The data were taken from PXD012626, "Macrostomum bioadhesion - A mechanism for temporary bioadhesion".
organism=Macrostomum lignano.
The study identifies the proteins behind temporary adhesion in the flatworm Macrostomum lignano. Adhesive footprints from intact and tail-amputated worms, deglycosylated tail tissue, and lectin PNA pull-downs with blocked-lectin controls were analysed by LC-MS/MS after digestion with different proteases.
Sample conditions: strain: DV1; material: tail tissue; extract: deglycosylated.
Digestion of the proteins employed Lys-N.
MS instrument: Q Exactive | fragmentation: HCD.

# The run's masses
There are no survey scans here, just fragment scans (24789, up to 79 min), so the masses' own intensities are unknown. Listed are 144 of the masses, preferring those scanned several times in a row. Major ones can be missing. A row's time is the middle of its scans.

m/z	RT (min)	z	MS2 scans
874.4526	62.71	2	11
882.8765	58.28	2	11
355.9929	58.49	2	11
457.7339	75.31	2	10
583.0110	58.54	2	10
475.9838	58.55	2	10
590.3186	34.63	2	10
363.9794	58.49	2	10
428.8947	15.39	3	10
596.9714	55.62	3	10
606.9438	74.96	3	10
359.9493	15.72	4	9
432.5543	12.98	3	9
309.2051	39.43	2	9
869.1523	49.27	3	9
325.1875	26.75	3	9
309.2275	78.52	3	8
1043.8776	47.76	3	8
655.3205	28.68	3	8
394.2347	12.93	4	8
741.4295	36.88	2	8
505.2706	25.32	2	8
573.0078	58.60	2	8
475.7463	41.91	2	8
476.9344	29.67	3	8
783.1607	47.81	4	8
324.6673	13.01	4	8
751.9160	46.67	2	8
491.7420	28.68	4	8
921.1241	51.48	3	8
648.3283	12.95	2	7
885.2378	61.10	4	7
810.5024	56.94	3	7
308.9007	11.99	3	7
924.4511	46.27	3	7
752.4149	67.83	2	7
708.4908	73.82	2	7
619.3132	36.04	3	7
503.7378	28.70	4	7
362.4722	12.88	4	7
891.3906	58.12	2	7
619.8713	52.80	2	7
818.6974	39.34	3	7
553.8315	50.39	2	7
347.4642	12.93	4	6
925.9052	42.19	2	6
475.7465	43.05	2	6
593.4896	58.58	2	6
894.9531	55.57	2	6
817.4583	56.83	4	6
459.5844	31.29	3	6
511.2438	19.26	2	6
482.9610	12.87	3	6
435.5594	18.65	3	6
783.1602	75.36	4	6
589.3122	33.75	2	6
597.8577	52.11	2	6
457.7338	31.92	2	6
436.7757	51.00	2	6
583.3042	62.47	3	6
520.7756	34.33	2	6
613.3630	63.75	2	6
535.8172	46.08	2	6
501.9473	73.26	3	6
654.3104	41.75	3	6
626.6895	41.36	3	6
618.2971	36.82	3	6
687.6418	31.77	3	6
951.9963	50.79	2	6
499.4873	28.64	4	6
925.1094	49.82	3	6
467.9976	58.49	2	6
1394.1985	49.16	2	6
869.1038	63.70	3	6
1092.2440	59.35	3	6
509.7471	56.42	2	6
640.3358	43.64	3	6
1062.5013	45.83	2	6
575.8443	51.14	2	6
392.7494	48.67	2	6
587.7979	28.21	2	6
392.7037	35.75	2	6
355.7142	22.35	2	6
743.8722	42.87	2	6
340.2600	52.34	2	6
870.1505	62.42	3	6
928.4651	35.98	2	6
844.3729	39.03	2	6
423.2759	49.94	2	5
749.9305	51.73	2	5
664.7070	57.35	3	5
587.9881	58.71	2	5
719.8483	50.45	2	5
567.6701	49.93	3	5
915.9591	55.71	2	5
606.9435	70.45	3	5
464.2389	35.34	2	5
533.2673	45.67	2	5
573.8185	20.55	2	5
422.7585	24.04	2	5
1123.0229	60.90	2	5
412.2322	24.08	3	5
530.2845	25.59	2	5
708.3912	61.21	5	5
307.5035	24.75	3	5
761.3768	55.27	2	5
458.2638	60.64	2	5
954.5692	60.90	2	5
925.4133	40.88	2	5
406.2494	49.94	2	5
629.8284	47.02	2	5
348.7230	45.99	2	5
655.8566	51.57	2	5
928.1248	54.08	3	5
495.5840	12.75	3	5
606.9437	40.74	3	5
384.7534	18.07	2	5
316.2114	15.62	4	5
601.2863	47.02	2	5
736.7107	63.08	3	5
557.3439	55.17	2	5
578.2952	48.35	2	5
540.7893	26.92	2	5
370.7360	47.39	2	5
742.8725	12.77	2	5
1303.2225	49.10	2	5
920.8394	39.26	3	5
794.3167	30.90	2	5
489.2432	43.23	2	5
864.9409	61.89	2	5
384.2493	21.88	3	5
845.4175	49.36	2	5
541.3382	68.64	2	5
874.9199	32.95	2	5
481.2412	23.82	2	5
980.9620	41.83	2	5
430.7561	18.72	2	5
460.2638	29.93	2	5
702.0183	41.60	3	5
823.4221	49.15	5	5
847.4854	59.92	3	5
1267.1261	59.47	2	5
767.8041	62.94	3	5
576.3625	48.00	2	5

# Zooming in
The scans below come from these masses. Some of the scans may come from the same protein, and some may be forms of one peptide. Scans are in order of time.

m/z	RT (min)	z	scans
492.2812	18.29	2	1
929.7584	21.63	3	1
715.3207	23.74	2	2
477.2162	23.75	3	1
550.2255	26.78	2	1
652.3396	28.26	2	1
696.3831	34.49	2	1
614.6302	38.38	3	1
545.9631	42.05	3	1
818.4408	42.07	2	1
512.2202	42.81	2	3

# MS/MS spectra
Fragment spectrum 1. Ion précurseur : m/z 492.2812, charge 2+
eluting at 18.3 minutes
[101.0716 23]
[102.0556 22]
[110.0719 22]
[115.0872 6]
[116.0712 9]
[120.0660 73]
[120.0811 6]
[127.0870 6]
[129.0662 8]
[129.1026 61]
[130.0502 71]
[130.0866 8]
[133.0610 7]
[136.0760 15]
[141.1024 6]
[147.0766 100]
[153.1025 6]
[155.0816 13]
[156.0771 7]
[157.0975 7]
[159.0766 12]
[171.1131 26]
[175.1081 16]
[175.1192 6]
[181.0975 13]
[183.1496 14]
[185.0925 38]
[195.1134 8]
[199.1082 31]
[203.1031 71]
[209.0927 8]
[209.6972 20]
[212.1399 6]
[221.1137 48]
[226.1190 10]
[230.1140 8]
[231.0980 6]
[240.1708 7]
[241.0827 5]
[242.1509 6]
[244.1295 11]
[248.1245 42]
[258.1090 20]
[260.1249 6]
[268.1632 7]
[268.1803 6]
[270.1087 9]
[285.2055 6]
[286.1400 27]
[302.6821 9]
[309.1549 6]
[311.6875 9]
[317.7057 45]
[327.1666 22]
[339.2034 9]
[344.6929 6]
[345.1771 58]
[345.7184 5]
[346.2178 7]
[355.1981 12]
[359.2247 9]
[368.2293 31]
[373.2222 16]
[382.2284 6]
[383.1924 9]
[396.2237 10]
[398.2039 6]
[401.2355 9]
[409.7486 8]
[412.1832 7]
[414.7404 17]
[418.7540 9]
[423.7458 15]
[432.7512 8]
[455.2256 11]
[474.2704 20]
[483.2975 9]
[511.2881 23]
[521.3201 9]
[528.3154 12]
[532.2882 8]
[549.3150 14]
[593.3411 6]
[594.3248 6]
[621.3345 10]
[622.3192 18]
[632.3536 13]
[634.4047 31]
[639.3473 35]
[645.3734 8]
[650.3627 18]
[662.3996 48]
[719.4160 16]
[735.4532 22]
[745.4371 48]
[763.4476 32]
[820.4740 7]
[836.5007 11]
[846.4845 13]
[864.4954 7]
What each peak is: 120.0660 = y1+; 221.1137 = y2+; 285.2055 = b2+; 549.3150 = b4+; 662.3996 = b5+; 763.4476 = b6+; 382.2284 = b6++; 864.4954 = b7+; 432.7512 = b7++; 102.0556 = y1-H2O+; 203.1031 = y2-H2O+; 268.1803 = b2-NH3+; 532.2882 = b4-NH3+; 645.3734 = b5-NH3+; 745.4371 = b6-H2O+; 373.2222 = b6-H2O++; 846.4845 = b7-H2O+; 423.7458 = b7-H2O++; 521.3201 = a4+; 634.4047 = a5+; 735.4532 = a6+; 836.5007 = a7+; 136.0760 = immonium Y
Likeliest peptide: KRTYLTTT
Reliability: 99%
Not ruled out: none

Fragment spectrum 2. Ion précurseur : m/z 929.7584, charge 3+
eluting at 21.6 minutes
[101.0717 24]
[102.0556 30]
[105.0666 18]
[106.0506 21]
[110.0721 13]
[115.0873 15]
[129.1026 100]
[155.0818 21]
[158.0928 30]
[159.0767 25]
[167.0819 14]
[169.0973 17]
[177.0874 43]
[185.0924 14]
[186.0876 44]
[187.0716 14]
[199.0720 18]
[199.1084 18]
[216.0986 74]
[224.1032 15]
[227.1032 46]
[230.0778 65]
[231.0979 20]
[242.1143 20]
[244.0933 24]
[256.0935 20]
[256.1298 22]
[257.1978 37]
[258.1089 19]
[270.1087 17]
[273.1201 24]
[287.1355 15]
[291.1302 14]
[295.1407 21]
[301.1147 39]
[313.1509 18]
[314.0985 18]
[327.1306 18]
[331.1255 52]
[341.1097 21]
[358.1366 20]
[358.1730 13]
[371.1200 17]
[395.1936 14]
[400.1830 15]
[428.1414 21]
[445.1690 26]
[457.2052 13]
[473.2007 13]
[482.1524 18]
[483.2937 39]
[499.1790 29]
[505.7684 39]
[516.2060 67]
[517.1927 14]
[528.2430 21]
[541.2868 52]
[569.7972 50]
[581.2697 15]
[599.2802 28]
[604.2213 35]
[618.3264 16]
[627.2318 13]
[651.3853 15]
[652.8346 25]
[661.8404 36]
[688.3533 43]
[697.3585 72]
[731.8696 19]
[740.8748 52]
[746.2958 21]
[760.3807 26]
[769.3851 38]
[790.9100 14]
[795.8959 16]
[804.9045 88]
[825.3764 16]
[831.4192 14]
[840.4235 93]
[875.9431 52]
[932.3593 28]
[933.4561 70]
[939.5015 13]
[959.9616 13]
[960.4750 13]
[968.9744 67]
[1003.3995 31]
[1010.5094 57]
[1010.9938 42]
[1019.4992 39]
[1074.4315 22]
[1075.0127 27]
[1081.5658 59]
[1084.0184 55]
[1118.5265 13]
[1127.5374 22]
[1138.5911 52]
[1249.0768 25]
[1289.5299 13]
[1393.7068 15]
What each peak is: 106.0506 = y1+; 177.0874 = y2+; 291.1302 = y3+; 257.1978 = b2+; 129.1026 = b2++; 483.2937 = b4+; 651.3853 = b6+; 505.7684 = b11++; 1081.5658 = b12+; 541.2868 = b12++; 1138.5911 = b13+; 569.7972 = b13++; 618.3264 = b14++; 661.8404 = b15++; 1393.7068 = b16+; 697.3585 = b16++; 740.8748 = b17++; 769.3851 = b18++; 804.9045 = b19++; 840.4235 = b20++; 875.9431 = b21++; 933.4561 = b22++; 968.9744 = b23++; 1019.4992 = b24++; 1084.0184 = b25++; 1127.5374 = b26++; 1249.0768 = b28++; 159.0767 = y2-H2O+; 273.1201 = y3-H2O+; 516.2060 = y5-H2O+; 517.1927 = y5-NH3+; 604.2213 = y6-NH3+; 1289.5299 = y14-H2O+; 652.8346 = b15-H2O++; 688.3533 = b16-H2O++; 731.8696 = b17-H2O++; 760.3807 = b18-H2O++; 795.8959 = b19-H2O++; 831.4192 = b20-H2O++; 959.9616 = b23-H2O++; 1010.9938 = b24-NH3++; 1075.0127 = b25-H2O++; 1118.5265 = b26-H2O++; 155.0818 = GP internal; 158.0928 = NA-CO internal; 167.0819 = PS-H2O internal; 169.0973 = PA internal; 185.0924 = PS internal; 186.0876 = NA internal; 187.0716 = AD internal; 199.1084 = PE-CO internal; 216.0986 = SQ internal; 224.1032 = GPS-H2O internal; 227.1032 = PE internal; 230.0778 = DN internal; 231.0979 = TE internal; 242.1143 = GPS internal; 244.0933 = QD internal; 256.1298 = PAS internal; 258.1089 = AAD internal; 287.1355 = SGAA internal; 301.1147 = DNA internal; 313.1509 = PASG internal; 331.1255 = SQD internal; 358.1366 = QDN internal; 395.1936 = PEPA internal; 400.1830 = PASGS internal; 445.1690 = SQDN internal; 457.2052 = PASGSG internal; 101.0717 = immonium Q; 102.0556 = immonium E
Likeliest peptide: KKPEPASGSGAAGPSASGAAADATESQDNAS
Reliability: 99%
Not ruled out: none

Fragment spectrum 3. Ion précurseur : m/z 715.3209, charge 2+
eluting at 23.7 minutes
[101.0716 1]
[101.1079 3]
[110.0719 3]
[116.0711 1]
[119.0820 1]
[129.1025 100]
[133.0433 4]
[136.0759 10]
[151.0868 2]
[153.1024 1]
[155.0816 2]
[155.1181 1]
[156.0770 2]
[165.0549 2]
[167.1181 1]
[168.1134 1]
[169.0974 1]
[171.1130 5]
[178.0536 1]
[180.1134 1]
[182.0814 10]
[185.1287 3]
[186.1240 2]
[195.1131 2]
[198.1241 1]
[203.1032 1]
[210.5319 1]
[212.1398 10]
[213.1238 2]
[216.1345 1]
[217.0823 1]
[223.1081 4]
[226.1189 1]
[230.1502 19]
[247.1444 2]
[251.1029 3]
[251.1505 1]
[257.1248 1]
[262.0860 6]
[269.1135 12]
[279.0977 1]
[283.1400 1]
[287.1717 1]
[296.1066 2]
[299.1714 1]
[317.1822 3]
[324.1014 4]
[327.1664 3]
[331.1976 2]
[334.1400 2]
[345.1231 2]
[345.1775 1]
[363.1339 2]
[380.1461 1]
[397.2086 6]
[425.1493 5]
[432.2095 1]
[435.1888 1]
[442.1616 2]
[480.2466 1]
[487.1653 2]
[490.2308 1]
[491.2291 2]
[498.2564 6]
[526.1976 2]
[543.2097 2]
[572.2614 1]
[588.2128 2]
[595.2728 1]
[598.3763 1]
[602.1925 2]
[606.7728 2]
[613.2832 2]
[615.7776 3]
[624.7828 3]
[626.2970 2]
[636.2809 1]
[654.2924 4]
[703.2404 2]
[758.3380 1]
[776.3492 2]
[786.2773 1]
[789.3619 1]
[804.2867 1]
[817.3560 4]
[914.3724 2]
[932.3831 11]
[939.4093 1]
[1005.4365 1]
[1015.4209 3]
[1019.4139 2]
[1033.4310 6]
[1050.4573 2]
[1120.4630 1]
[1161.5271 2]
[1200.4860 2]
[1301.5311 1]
What each peak is: 182.0814 = y1+; 269.1135 = y2+; 397.2086 = y3+; 498.2564 = y4+; 613.2832 = y5+; 776.3492 = y6+; 939.4093 = y7+; 1200.4860 = y9+; 1301.5311 = y10+; 230.1502 = b2+; 331.1976 = b3+; 491.2291 = b4+; 654.2924 = b5+; 817.3560 = b6+; 932.3831 = b7+; 1033.4310 = b8+; 1161.5271 = b9+; 624.7828 = b10++; 251.1029 = y2-H2O+; 480.2466 = y4-H2O+; 595.2728 = y5-H2O+; 758.3380 = y6-H2O+; 212.1398 = b2-H2O+; 213.1238 = b2-NH3+; 636.2809 = b5-H2O+; 914.3724 = b7-H2O+; 1015.4209 = b8-H2O+; 572.2614 = b9-H2O++; 615.7776 = b10-H2O++; 101.1079 = a1+; 626.2970 = a5+; 789.3619 = a6+; 1005.4365 = a8+; 299.1714 = TKS-H2O internal; 317.1822 = TKS internal; 327.1664 = DTK-H2O internal; 345.1231 = TTC(+57.02)-H2O internal; 345.1775 = DTK internal; 363.1339 = TTC(+57.02) internal; 380.1461 = YDT internal; 425.1493 = TC(+57.02)Y internal; 432.2095 = DTKS internal; 442.1616 = YYD internal; 487.1653 = C(+57.02)YY internal; 526.1976 = TTC(+57.02)Y internal; 543.2097 = YYDT internal; 588.2128 = TC(+57.02)YY internal; 602.1925 = C(+57.02)YYD internal; 133.0433 = immonium C(cam); 136.0759 = immonium Y
Likeliest peptide: KTTC(+57.02)YYDTKSY
Reliability: 99%
Not ruled out: none

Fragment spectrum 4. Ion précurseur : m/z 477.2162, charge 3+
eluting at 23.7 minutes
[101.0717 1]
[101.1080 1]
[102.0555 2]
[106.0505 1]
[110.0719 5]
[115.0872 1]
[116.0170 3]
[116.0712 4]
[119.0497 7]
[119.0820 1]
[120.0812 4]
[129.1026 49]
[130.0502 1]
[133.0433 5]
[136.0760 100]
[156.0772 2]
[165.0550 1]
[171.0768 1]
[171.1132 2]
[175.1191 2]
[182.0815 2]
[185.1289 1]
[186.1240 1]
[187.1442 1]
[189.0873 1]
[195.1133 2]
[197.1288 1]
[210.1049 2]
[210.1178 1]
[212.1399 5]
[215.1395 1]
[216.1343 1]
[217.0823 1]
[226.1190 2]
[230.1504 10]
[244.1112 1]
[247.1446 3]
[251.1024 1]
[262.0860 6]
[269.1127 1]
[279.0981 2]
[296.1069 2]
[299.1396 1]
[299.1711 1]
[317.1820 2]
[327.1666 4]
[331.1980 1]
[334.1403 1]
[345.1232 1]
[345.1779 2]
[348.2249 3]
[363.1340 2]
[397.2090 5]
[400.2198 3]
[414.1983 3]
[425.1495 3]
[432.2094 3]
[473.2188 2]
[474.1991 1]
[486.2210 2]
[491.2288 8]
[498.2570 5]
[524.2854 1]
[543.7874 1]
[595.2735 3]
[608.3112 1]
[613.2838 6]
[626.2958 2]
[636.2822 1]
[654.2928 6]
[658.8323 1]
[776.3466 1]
Same neutral mass as scan 3, at another charge and at about the same time. Recurring here: that scan's b4+, b5+, y1+, y2+, y3+, y4+, y5+ and y6+.
What each peak is: 182.0815 = y1+; 269.1127 = y2+; 397.2090 = y3+; 498.2570 = y4+; 613.2838 = y5+; 776.3466 = y6+; 230.1504 = b2+; 331.1980 = b3+; 491.2288 = b4+; 654.2928 = b5+; 251.1024 = y2-H2O+; 595.2735 = y5-H2O+; 212.1399 = b2-H2O+; 473.2188 = b4-H2O+; 474.1991 = b4-NH3+; 636.2822 = b5-H2O+; 101.1080 = a1+; 626.2958 = a5+; 189.0873 = DT-CO internal; 216.1343 = KS internal; 217.0823 = DT internal; 262.0860 = TC(+57.02) internal; 279.0981 = YD internal; 299.1711 = TKS-H2O internal; 317.1820 = TKS internal; 327.1666 = DTK-H2O internal; 345.1232 = TTC(+57.02)-H2O internal; 345.1779 = DTK internal; 363.1340 = TTC(+57.02) internal; 425.1495 = TC(+57.02)Y internal; 432.2094 = DTKS internal; 133.0433 = immonium C(cam); 136.0760 = immonium Y
Likeliest peptide: KTTC(+57.02)YYDTKSY
Reliability: 99%
Not ruled out: none

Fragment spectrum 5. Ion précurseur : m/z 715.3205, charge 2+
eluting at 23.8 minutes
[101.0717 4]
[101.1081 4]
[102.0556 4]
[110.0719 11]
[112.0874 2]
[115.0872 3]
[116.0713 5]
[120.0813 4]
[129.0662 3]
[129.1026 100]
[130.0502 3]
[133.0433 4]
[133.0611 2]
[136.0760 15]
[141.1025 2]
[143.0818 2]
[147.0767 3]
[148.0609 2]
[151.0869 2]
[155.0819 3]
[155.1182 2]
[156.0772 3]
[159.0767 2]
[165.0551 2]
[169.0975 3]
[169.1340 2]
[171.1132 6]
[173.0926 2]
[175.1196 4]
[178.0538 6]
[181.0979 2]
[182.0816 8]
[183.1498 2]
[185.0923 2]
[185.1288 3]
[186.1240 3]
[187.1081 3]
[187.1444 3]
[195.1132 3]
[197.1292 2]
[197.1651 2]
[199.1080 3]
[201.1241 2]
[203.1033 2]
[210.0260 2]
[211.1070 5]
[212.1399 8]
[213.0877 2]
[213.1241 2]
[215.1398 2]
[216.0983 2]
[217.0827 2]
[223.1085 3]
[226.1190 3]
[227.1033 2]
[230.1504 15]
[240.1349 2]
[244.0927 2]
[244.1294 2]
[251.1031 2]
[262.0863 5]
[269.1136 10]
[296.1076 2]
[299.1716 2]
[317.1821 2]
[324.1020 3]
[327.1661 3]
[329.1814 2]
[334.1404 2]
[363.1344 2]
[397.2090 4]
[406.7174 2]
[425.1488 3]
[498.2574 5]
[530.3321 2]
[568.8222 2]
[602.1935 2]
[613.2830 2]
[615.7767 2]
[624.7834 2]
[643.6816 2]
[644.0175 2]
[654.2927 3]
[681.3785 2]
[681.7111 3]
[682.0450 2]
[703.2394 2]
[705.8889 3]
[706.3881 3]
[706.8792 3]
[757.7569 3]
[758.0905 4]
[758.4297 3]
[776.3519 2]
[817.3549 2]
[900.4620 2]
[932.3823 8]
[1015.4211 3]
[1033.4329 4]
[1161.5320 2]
Same neutral mass as scan 4, in a different charge state and at about the same time. Shared peaks include that scan's b2+, b5+, y1+, y2+, y3+, y4+, y5+ and y6+.
What each peak is: 182.0816 = y1+; 269.1136 = y2+; 397.2090 = y3+; 498.2574 = y4+; 613.2830 = y5+; 776.3519 = y6+; 230.1504 = b2+; 654.2927 = b5+; 817.3549 = b6+; 932.3823 = b7+; 1033.4329 = b8+; 1161.5320 = b9+; 624.7834 = b10++; 251.1031 = y2-H2O+; 212.1399 = b2-H2O+; 213.1241 = b2-NH3+; 1015.4211 = b8-H2O+; 615.7767 = b10-H2O++; 101.1081 = a1+; 299.1716 = TKS-H2O internal; 317.1821 = TKS internal; 363.1344 = TTC(+57.02) internal; 425.1488 = TC(+57.02)Y internal; 602.1935 = C(+57.02)YYD internal; 133.0433 = immonium C(cam); 136.0760 = immonium Y
Likeliest peptide: KTTC(+57.02)YYDTKSY
Reliability: 99%
Not ruled out: none

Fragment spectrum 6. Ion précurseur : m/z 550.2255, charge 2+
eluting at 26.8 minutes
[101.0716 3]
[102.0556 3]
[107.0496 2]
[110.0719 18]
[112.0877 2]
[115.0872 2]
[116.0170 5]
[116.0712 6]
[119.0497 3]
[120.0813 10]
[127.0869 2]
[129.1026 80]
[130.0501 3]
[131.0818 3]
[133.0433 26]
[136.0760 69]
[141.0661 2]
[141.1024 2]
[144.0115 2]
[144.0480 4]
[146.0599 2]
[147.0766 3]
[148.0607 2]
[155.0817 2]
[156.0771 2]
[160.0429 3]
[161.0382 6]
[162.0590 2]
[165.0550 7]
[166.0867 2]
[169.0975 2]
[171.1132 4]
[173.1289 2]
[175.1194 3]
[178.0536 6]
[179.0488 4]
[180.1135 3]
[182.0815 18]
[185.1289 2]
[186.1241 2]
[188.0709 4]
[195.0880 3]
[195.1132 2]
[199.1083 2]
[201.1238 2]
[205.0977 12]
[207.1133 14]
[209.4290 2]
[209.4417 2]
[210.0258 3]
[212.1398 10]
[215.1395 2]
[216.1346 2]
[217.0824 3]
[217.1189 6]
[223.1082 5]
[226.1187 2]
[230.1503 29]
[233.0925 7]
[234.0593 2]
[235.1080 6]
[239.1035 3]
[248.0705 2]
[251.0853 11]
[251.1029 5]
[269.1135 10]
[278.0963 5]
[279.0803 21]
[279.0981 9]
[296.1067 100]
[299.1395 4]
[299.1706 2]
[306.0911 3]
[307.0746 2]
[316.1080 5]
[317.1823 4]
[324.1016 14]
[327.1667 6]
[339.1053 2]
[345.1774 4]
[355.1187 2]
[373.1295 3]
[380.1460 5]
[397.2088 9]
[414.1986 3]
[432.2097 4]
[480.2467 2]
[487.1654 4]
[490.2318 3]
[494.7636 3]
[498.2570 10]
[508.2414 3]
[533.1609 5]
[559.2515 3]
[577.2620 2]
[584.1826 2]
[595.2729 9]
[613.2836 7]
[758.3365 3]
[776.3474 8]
Against scan 5, this peptide measures about 330.19 Da lighter. The peaks in common include that scan's y1+, y2+, y3+, y4+, y5+ and y6+. Moved by the same mass: that scan's b5+ to 324.1016 (b2+ here), b6+ to 487.1654 (b3+ here).
What each peak is: 182.0815 = y1+; 269.1135 = y2+; 397.2088 = y3+; 498.2570 = y4+; 613.2836 = y5+; 776.3474 = y6+; 324.1016 = b2+; 487.1654 = b3+; 251.1029 = y2-H2O+; 480.2467 = y4-H2O+; 595.2729 = y5-H2O+; 758.3365 = y6-H2O+; 306.0911 = b2-H2O+; 584.1826 = b4-H2O+; 133.0433 = a1+; 296.1067 = a2+; 299.1706 = TKS-H2O internal; 317.1823 = TKS internal; 327.1667 = DTK-H2O internal; 345.1774 = DTK internal; 380.1460 = YDT internal; 432.2097 = DTKS internal; 508.2414 = YDTK internal; 136.0760 = immonium Y
Likeliest peptide: C(+57.02)YYDTKSY
Reliability: 99%
Not ruled out: none

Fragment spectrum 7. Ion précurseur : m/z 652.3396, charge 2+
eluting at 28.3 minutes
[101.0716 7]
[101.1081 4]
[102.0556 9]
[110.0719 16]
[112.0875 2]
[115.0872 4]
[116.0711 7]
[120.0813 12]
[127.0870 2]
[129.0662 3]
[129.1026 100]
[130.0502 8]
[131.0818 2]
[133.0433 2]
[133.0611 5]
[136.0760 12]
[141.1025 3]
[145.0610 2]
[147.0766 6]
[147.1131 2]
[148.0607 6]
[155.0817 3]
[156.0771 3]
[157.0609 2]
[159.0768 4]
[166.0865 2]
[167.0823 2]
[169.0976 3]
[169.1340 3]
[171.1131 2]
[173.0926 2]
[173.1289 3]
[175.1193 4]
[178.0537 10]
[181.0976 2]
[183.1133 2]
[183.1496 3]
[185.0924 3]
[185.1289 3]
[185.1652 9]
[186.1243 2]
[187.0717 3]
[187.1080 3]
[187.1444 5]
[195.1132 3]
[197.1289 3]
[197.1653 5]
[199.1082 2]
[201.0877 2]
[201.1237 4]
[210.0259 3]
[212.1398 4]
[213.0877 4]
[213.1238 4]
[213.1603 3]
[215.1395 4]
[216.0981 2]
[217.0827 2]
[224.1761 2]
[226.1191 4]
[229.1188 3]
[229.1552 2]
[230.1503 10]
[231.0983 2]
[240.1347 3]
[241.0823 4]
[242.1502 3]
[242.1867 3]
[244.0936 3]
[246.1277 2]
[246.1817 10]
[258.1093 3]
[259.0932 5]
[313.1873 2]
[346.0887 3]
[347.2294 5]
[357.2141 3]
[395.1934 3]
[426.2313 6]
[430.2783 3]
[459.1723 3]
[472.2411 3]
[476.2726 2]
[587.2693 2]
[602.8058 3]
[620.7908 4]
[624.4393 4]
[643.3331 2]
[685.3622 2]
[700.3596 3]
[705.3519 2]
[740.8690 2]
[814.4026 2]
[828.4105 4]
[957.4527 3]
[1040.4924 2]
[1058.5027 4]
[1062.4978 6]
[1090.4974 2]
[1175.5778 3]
What each peak is: 246.1817 = y2+; 347.2294 = y3+; 476.2726 = y4+; 1062.4978 = y9+; 1175.5778 = y10+; 242.1867 = b2+; 357.2141 = b3+; 472.2411 = b4+; 587.2693 = b5+; 700.3596 = b6+; 828.4105 = b7+; 957.4527 = b8+; 1058.5027 = b9+; 229.1552 = y2-NH3+; 224.1761 = b2-H2O+; 1040.4924 = b9-H2O+; 101.1081 = a1+; 643.3331 = precursor-H2O++; 101.0716 = immonium Q; 102.0556 = immonium E
Likeliest peptide: KLDDDLQETKV
Reliability: 90%
Not ruled out: none

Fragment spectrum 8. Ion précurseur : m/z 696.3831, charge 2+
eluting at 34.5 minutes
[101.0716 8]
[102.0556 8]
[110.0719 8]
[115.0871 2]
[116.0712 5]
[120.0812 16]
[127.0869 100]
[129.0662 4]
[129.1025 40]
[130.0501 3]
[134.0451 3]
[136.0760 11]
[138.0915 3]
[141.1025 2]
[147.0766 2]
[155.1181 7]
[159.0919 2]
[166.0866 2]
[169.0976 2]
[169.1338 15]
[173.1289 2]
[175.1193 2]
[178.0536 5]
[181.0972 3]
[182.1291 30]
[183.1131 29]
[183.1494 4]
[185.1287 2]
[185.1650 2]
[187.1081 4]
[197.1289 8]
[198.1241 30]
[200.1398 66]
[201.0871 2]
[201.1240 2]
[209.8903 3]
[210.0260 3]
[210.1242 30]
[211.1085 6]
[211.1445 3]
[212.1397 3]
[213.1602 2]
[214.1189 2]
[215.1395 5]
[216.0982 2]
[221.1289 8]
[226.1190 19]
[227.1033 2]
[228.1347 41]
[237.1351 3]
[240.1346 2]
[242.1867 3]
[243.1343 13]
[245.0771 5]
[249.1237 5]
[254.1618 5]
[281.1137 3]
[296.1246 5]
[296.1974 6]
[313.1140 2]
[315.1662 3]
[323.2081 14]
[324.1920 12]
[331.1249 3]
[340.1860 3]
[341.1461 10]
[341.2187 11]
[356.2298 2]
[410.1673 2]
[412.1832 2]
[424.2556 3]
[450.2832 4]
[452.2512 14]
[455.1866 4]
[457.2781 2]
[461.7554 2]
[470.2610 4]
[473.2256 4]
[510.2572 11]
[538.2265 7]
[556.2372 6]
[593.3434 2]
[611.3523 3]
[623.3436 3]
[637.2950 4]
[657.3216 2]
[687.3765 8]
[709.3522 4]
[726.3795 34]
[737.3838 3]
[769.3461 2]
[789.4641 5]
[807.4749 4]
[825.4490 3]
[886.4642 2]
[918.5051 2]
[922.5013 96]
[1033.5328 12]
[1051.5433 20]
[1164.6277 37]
What each peak is: 134.0451 = y1+; 473.2256 = y4+; 726.3795 = y6+; 825.4490 = y7+; 922.5013 = y8+; 461.7554 = y8++; 1051.5433 = y9+; 1164.6277 = y10+; 228.1347 = b2+; 341.2187 = b3+; 470.2610 = b4+; 245.0771 = y2-H2O+; 709.3522 = y6-NH3+; 1033.5328 = y9-H2O+; 623.3436 = y11-H2O++; 210.1242 = b2-H2O+; 211.1085 = b2-NH3+; 323.2081 = b3-H2O+; 324.1920 = b3-NH3+; 452.2512 = b4-H2O+; 101.0716 = a1+; 200.1398 = a2+; 687.3765 = precursor-H2O++; 169.1338 = PV-CO internal; 183.1494 = PI-CO internal; 185.1650 = VI-CO internal; 197.1289 = PV internal; 211.1445 = PI internal; 213.1602 = VI internal; 215.1395 = IE-CO internal; 227.1033 = EP internal; 243.1343 = IE internal; 254.1618 = PR internal; 340.1860 = IEP internal; 450.2832 = PVPR internal; 593.3434 = PRPIE internal; 102.0556 = immonium E
Likeliest peptide: QVIEPVPRPIED
Reliability: 99%
Not ruled out: none

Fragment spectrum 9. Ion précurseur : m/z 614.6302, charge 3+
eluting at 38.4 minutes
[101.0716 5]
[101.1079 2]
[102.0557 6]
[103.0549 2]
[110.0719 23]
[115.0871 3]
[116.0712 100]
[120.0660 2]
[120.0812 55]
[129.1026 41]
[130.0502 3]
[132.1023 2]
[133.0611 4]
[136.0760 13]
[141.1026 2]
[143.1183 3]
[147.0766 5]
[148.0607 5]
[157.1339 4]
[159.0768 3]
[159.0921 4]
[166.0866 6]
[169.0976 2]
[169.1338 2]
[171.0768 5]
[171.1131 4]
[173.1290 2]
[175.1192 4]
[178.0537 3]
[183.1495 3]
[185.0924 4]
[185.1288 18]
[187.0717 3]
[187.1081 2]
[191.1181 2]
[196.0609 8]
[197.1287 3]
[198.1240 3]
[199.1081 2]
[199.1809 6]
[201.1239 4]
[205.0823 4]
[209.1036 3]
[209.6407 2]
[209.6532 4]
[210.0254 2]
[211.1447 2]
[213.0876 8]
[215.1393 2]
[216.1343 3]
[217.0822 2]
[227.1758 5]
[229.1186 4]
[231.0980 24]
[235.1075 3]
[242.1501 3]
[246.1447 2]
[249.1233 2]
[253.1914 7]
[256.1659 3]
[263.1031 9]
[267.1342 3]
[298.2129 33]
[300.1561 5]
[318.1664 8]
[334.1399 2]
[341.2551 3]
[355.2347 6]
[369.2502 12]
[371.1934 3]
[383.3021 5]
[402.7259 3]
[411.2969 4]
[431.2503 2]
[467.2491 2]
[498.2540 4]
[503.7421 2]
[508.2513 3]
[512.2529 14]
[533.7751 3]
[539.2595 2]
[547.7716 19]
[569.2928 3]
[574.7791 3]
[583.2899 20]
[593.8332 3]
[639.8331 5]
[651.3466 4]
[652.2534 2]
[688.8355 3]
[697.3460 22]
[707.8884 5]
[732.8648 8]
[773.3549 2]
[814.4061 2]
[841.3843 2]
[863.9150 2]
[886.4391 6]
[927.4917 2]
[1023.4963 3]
What each peak is: 116.0712 = y1+; 231.0980 = y2+; 216.1343 = b2+; 773.3549 = b8+; 886.4391 = b9+; 1023.4963 = b10+; 512.2529 = b10++; 547.7716 = b11++; 583.2899 = b12++; 639.8331 = b13++; 697.3460 = b14++; 732.8648 = b15++; 863.9150 = b17++; 213.0876 = y2-H2O+; 198.1240 = b2-H2O+; 199.1081 = b2-NH3+; 300.1561 = b3-NH3+; 503.7421 = b10-NH3++; 539.2595 = b11-NH3++; 574.7791 = b12-NH3++; 688.8355 = b14-NH3++; 101.1079 = a1+; 157.1339 = AI-CO internal; 159.0768 = TG internal; 185.1288 = AI internal; 187.0717 = DA internal; 201.1239 = ID-CO internal; 209.1036 = HA internal; 229.1186 = ID internal; 235.1075 = FD-CO internal; 256.1659 = AAI internal; 263.1031 = FD internal; 334.1399 = DAF internal; 371.1934 = AAID internal; 110.0719 = immonium H; 120.0812 = immonium F
Likeliest peptide: KSTGGNNNLHAAIDAFDP
Reliability: 99%
Not ruled out: none

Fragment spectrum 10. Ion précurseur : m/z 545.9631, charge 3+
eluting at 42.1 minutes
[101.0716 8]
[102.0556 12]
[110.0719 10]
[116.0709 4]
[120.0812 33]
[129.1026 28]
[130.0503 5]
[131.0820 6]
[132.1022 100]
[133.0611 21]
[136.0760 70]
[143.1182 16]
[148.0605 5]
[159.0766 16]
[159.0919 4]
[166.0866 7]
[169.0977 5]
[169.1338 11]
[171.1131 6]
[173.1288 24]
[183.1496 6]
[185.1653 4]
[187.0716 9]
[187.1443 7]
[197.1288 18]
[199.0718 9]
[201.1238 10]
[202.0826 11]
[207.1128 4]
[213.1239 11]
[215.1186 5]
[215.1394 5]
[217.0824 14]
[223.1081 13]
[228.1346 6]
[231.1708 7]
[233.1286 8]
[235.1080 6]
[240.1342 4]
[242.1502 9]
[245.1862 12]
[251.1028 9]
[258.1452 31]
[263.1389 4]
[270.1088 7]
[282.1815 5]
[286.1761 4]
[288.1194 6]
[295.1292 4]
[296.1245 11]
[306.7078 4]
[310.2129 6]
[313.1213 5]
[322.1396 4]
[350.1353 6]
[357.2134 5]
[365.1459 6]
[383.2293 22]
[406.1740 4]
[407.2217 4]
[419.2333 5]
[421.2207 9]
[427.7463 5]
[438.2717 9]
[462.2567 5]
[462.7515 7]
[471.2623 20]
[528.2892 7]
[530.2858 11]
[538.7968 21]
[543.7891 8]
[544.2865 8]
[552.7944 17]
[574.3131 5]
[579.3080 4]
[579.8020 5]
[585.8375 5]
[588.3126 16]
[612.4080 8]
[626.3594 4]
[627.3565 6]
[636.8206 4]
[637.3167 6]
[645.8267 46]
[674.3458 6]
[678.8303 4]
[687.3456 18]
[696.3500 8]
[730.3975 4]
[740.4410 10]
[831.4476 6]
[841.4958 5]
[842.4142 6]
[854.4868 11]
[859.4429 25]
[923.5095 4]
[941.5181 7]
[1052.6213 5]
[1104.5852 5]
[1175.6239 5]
What each peak is: 132.1022 = y1+; 245.1862 = y2+; 528.2892 = b4+; 627.3565 = b5+; 740.4410 = b6+; 854.4868 = b7+; 427.7463 = b7++; 941.5181 = b8+; 471.2623 = b8++; 1104.5852 = b9+; 552.7944 = b9++; 1175.6239 = b10+; 588.3126 = b10++; 645.8267 = b11++; 696.3500 = b12++; 240.1342 = b2-NH3+; 419.2333 = b7-NH3++; 923.5095 = b8-H2O+; 462.2567 = b8-H2O++; 462.7515 = b8-NH3++; 543.7891 = b9-H2O++; 544.2865 = b9-NH3++; 579.3080 = b10-H2O++; 579.8020 = b10-NH3++; 636.8206 = b11-H2O++; 637.3167 = b11-NH3++; 687.3456 = b12-H2O++; 270.1088 = ADT-H2O internal; 288.1194 = ADT internal; 322.1396 = SYA internal; 350.1353 = YAD internal; 365.1459 = NSY internal; 101.0716 = immonium Q; 136.0760 = immonium Y
Likeliest peptide: KQRDVLNSYADTLI
Reliability: 99%
Not ruled out: none

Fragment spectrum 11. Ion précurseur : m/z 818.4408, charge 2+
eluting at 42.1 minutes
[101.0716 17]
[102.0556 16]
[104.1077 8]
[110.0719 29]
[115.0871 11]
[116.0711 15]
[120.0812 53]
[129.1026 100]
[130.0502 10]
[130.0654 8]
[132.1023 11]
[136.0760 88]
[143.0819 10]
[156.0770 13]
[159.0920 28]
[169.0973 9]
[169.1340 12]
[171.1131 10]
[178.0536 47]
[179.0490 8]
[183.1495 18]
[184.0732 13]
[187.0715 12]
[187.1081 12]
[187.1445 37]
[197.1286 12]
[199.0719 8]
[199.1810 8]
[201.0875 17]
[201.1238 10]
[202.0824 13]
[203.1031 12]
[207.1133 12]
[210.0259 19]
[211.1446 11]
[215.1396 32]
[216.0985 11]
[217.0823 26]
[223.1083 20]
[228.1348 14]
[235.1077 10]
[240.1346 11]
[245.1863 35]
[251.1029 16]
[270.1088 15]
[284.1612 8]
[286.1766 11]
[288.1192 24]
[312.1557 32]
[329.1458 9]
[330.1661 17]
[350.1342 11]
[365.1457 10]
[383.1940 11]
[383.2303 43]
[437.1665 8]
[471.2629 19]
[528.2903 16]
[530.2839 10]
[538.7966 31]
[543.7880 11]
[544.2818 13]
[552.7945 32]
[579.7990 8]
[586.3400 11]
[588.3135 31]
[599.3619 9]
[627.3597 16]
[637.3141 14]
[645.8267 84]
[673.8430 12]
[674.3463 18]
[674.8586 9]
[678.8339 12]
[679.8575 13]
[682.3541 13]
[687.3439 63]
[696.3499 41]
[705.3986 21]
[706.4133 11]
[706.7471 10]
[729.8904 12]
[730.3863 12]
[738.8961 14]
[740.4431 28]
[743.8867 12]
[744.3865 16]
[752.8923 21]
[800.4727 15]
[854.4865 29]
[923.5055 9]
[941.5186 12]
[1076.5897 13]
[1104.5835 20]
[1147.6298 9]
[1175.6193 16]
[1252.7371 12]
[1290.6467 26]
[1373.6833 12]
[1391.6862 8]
The same neutral mass as scan 10, at another charge and at about the same time. The peaks in common include scan 10's b9+, b9++, b10+, b10++, b11++, b12++, y1+ and y2+.
What each peak is: 132.1023 = y1+; 245.1863 = y2+; 528.2903 = b4+; 627.3597 = b5+; 740.4431 = b6+; 854.4865 = b7+; 941.5186 = b8+; 471.2629 = b8++; 1104.5835 = b9+; 552.7945 = b9++; 1175.6193 = b10+; 588.3135 = b10++; 1290.6467 = b11+; 645.8267 = b11++; 1391.6862 = b12+; 696.3499 = b12++; 752.8923 = b13++; 240.1346 = b2-NH3+; 923.5055 = b8-H2O+; 543.7880 = b9-H2O++; 544.2818 = b9-NH3++; 579.7990 = b10-NH3++; 637.3141 = b11-NH3++; 1373.6833 = b12-H2O+; 687.3439 = b12-H2O++; 743.8867 = b13-H2O++; 744.3865 = b13-NH3++; 599.3619 = a5+; 1076.5897 = a9+; 1147.6298 = a10+; 270.1088 = ADT-H2O internal; 288.1192 = ADT internal; 312.1557 = DTL-H2O internal; 330.1661 = DTL internal; 350.1342 = YAD internal; 365.1457 = NSY internal; 437.1665 = SYAD internal; 101.0716 = immonium Q; 136.0760 = immonium Y
Likeliest peptide: KQRDVLNSYADTLI
Reliability: 99%
Not ruled out: none

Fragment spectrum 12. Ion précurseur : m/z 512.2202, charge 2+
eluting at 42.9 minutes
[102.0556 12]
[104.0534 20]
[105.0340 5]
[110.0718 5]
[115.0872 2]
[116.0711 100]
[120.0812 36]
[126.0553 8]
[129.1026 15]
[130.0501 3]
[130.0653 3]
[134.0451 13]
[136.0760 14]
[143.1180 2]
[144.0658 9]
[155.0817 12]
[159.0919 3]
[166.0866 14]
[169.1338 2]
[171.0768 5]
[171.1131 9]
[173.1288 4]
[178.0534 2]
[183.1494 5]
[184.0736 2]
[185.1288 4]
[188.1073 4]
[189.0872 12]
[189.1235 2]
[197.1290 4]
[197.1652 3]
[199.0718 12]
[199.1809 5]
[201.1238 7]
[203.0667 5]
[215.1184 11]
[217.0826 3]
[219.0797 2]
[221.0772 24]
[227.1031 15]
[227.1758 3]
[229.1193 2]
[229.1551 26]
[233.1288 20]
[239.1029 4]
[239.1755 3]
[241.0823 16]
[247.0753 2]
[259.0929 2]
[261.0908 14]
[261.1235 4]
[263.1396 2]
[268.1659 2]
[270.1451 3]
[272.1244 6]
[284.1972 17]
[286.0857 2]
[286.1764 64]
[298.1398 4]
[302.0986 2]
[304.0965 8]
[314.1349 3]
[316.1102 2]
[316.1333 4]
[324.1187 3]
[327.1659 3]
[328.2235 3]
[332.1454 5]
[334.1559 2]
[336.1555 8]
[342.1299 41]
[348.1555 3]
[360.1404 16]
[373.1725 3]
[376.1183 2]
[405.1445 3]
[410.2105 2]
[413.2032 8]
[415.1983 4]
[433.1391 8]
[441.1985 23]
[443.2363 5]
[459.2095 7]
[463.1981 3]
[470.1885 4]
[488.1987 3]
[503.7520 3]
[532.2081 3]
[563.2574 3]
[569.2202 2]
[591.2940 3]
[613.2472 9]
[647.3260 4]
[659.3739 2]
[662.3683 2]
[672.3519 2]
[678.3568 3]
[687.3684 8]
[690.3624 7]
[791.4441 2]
What each peak is: no assignments
Likeliest peptide: no peptide assigned

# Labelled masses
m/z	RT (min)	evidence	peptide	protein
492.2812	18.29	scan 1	KRTYLTTT	Uncharacterized protein (A0A267FQJ8)
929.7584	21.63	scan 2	KKPEPASGSGAAGPSASGAAADATESQDNAS	DUF4139 domain-containing protein (A0A267EXD7)
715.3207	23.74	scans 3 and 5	KTTC(+57.02)YYDTKSY	Uncharacterized protein (A0A267FQJ8)
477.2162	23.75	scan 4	KTTC(+57.02)YYDTKSY	Uncharacterized protein (A0A267FQJ8)
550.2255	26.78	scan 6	C(+57.02)YYDTKSY	Uncharacterized protein (A0A267FQJ8)
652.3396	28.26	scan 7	KLDDDLQETKV	DUF4139 domain-containing protein (A0A267EXD7)
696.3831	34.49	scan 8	QVIEPVPRPIED	DUF4139 domain-containing protein (A0A267EXD7)
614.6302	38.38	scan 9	KSTGGNNNLHAAIDAFDP	DUF4139 domain-containing protein (A0A267EXD7)
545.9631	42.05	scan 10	KQRDVLNSYADTLI	DUF4139 domain-containing protein (A0A267EXD7)
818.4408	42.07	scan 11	KQRDVLNSYADTLI	DUF4139 domain-containing protein (A0A267EXD7)
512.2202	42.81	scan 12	unassigned	-

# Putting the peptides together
- Scans 1, 3, 4, 5 and 6: 3 peptides of Uncharacterized protein (BOX15_Mlig000897g8, A0A267FQJ8). These scans cover residues 99-106 and 114-124 of its 131 residues.
- Scans 2, 7, 8, 9, 10 and 11: 5 peptides of DUF4139 domain-containing protein (BOX15_Mlig000294g3, A0A267EXD7). These scans cover residues 131-193, 212-222 and 554-565 of its 631 residues.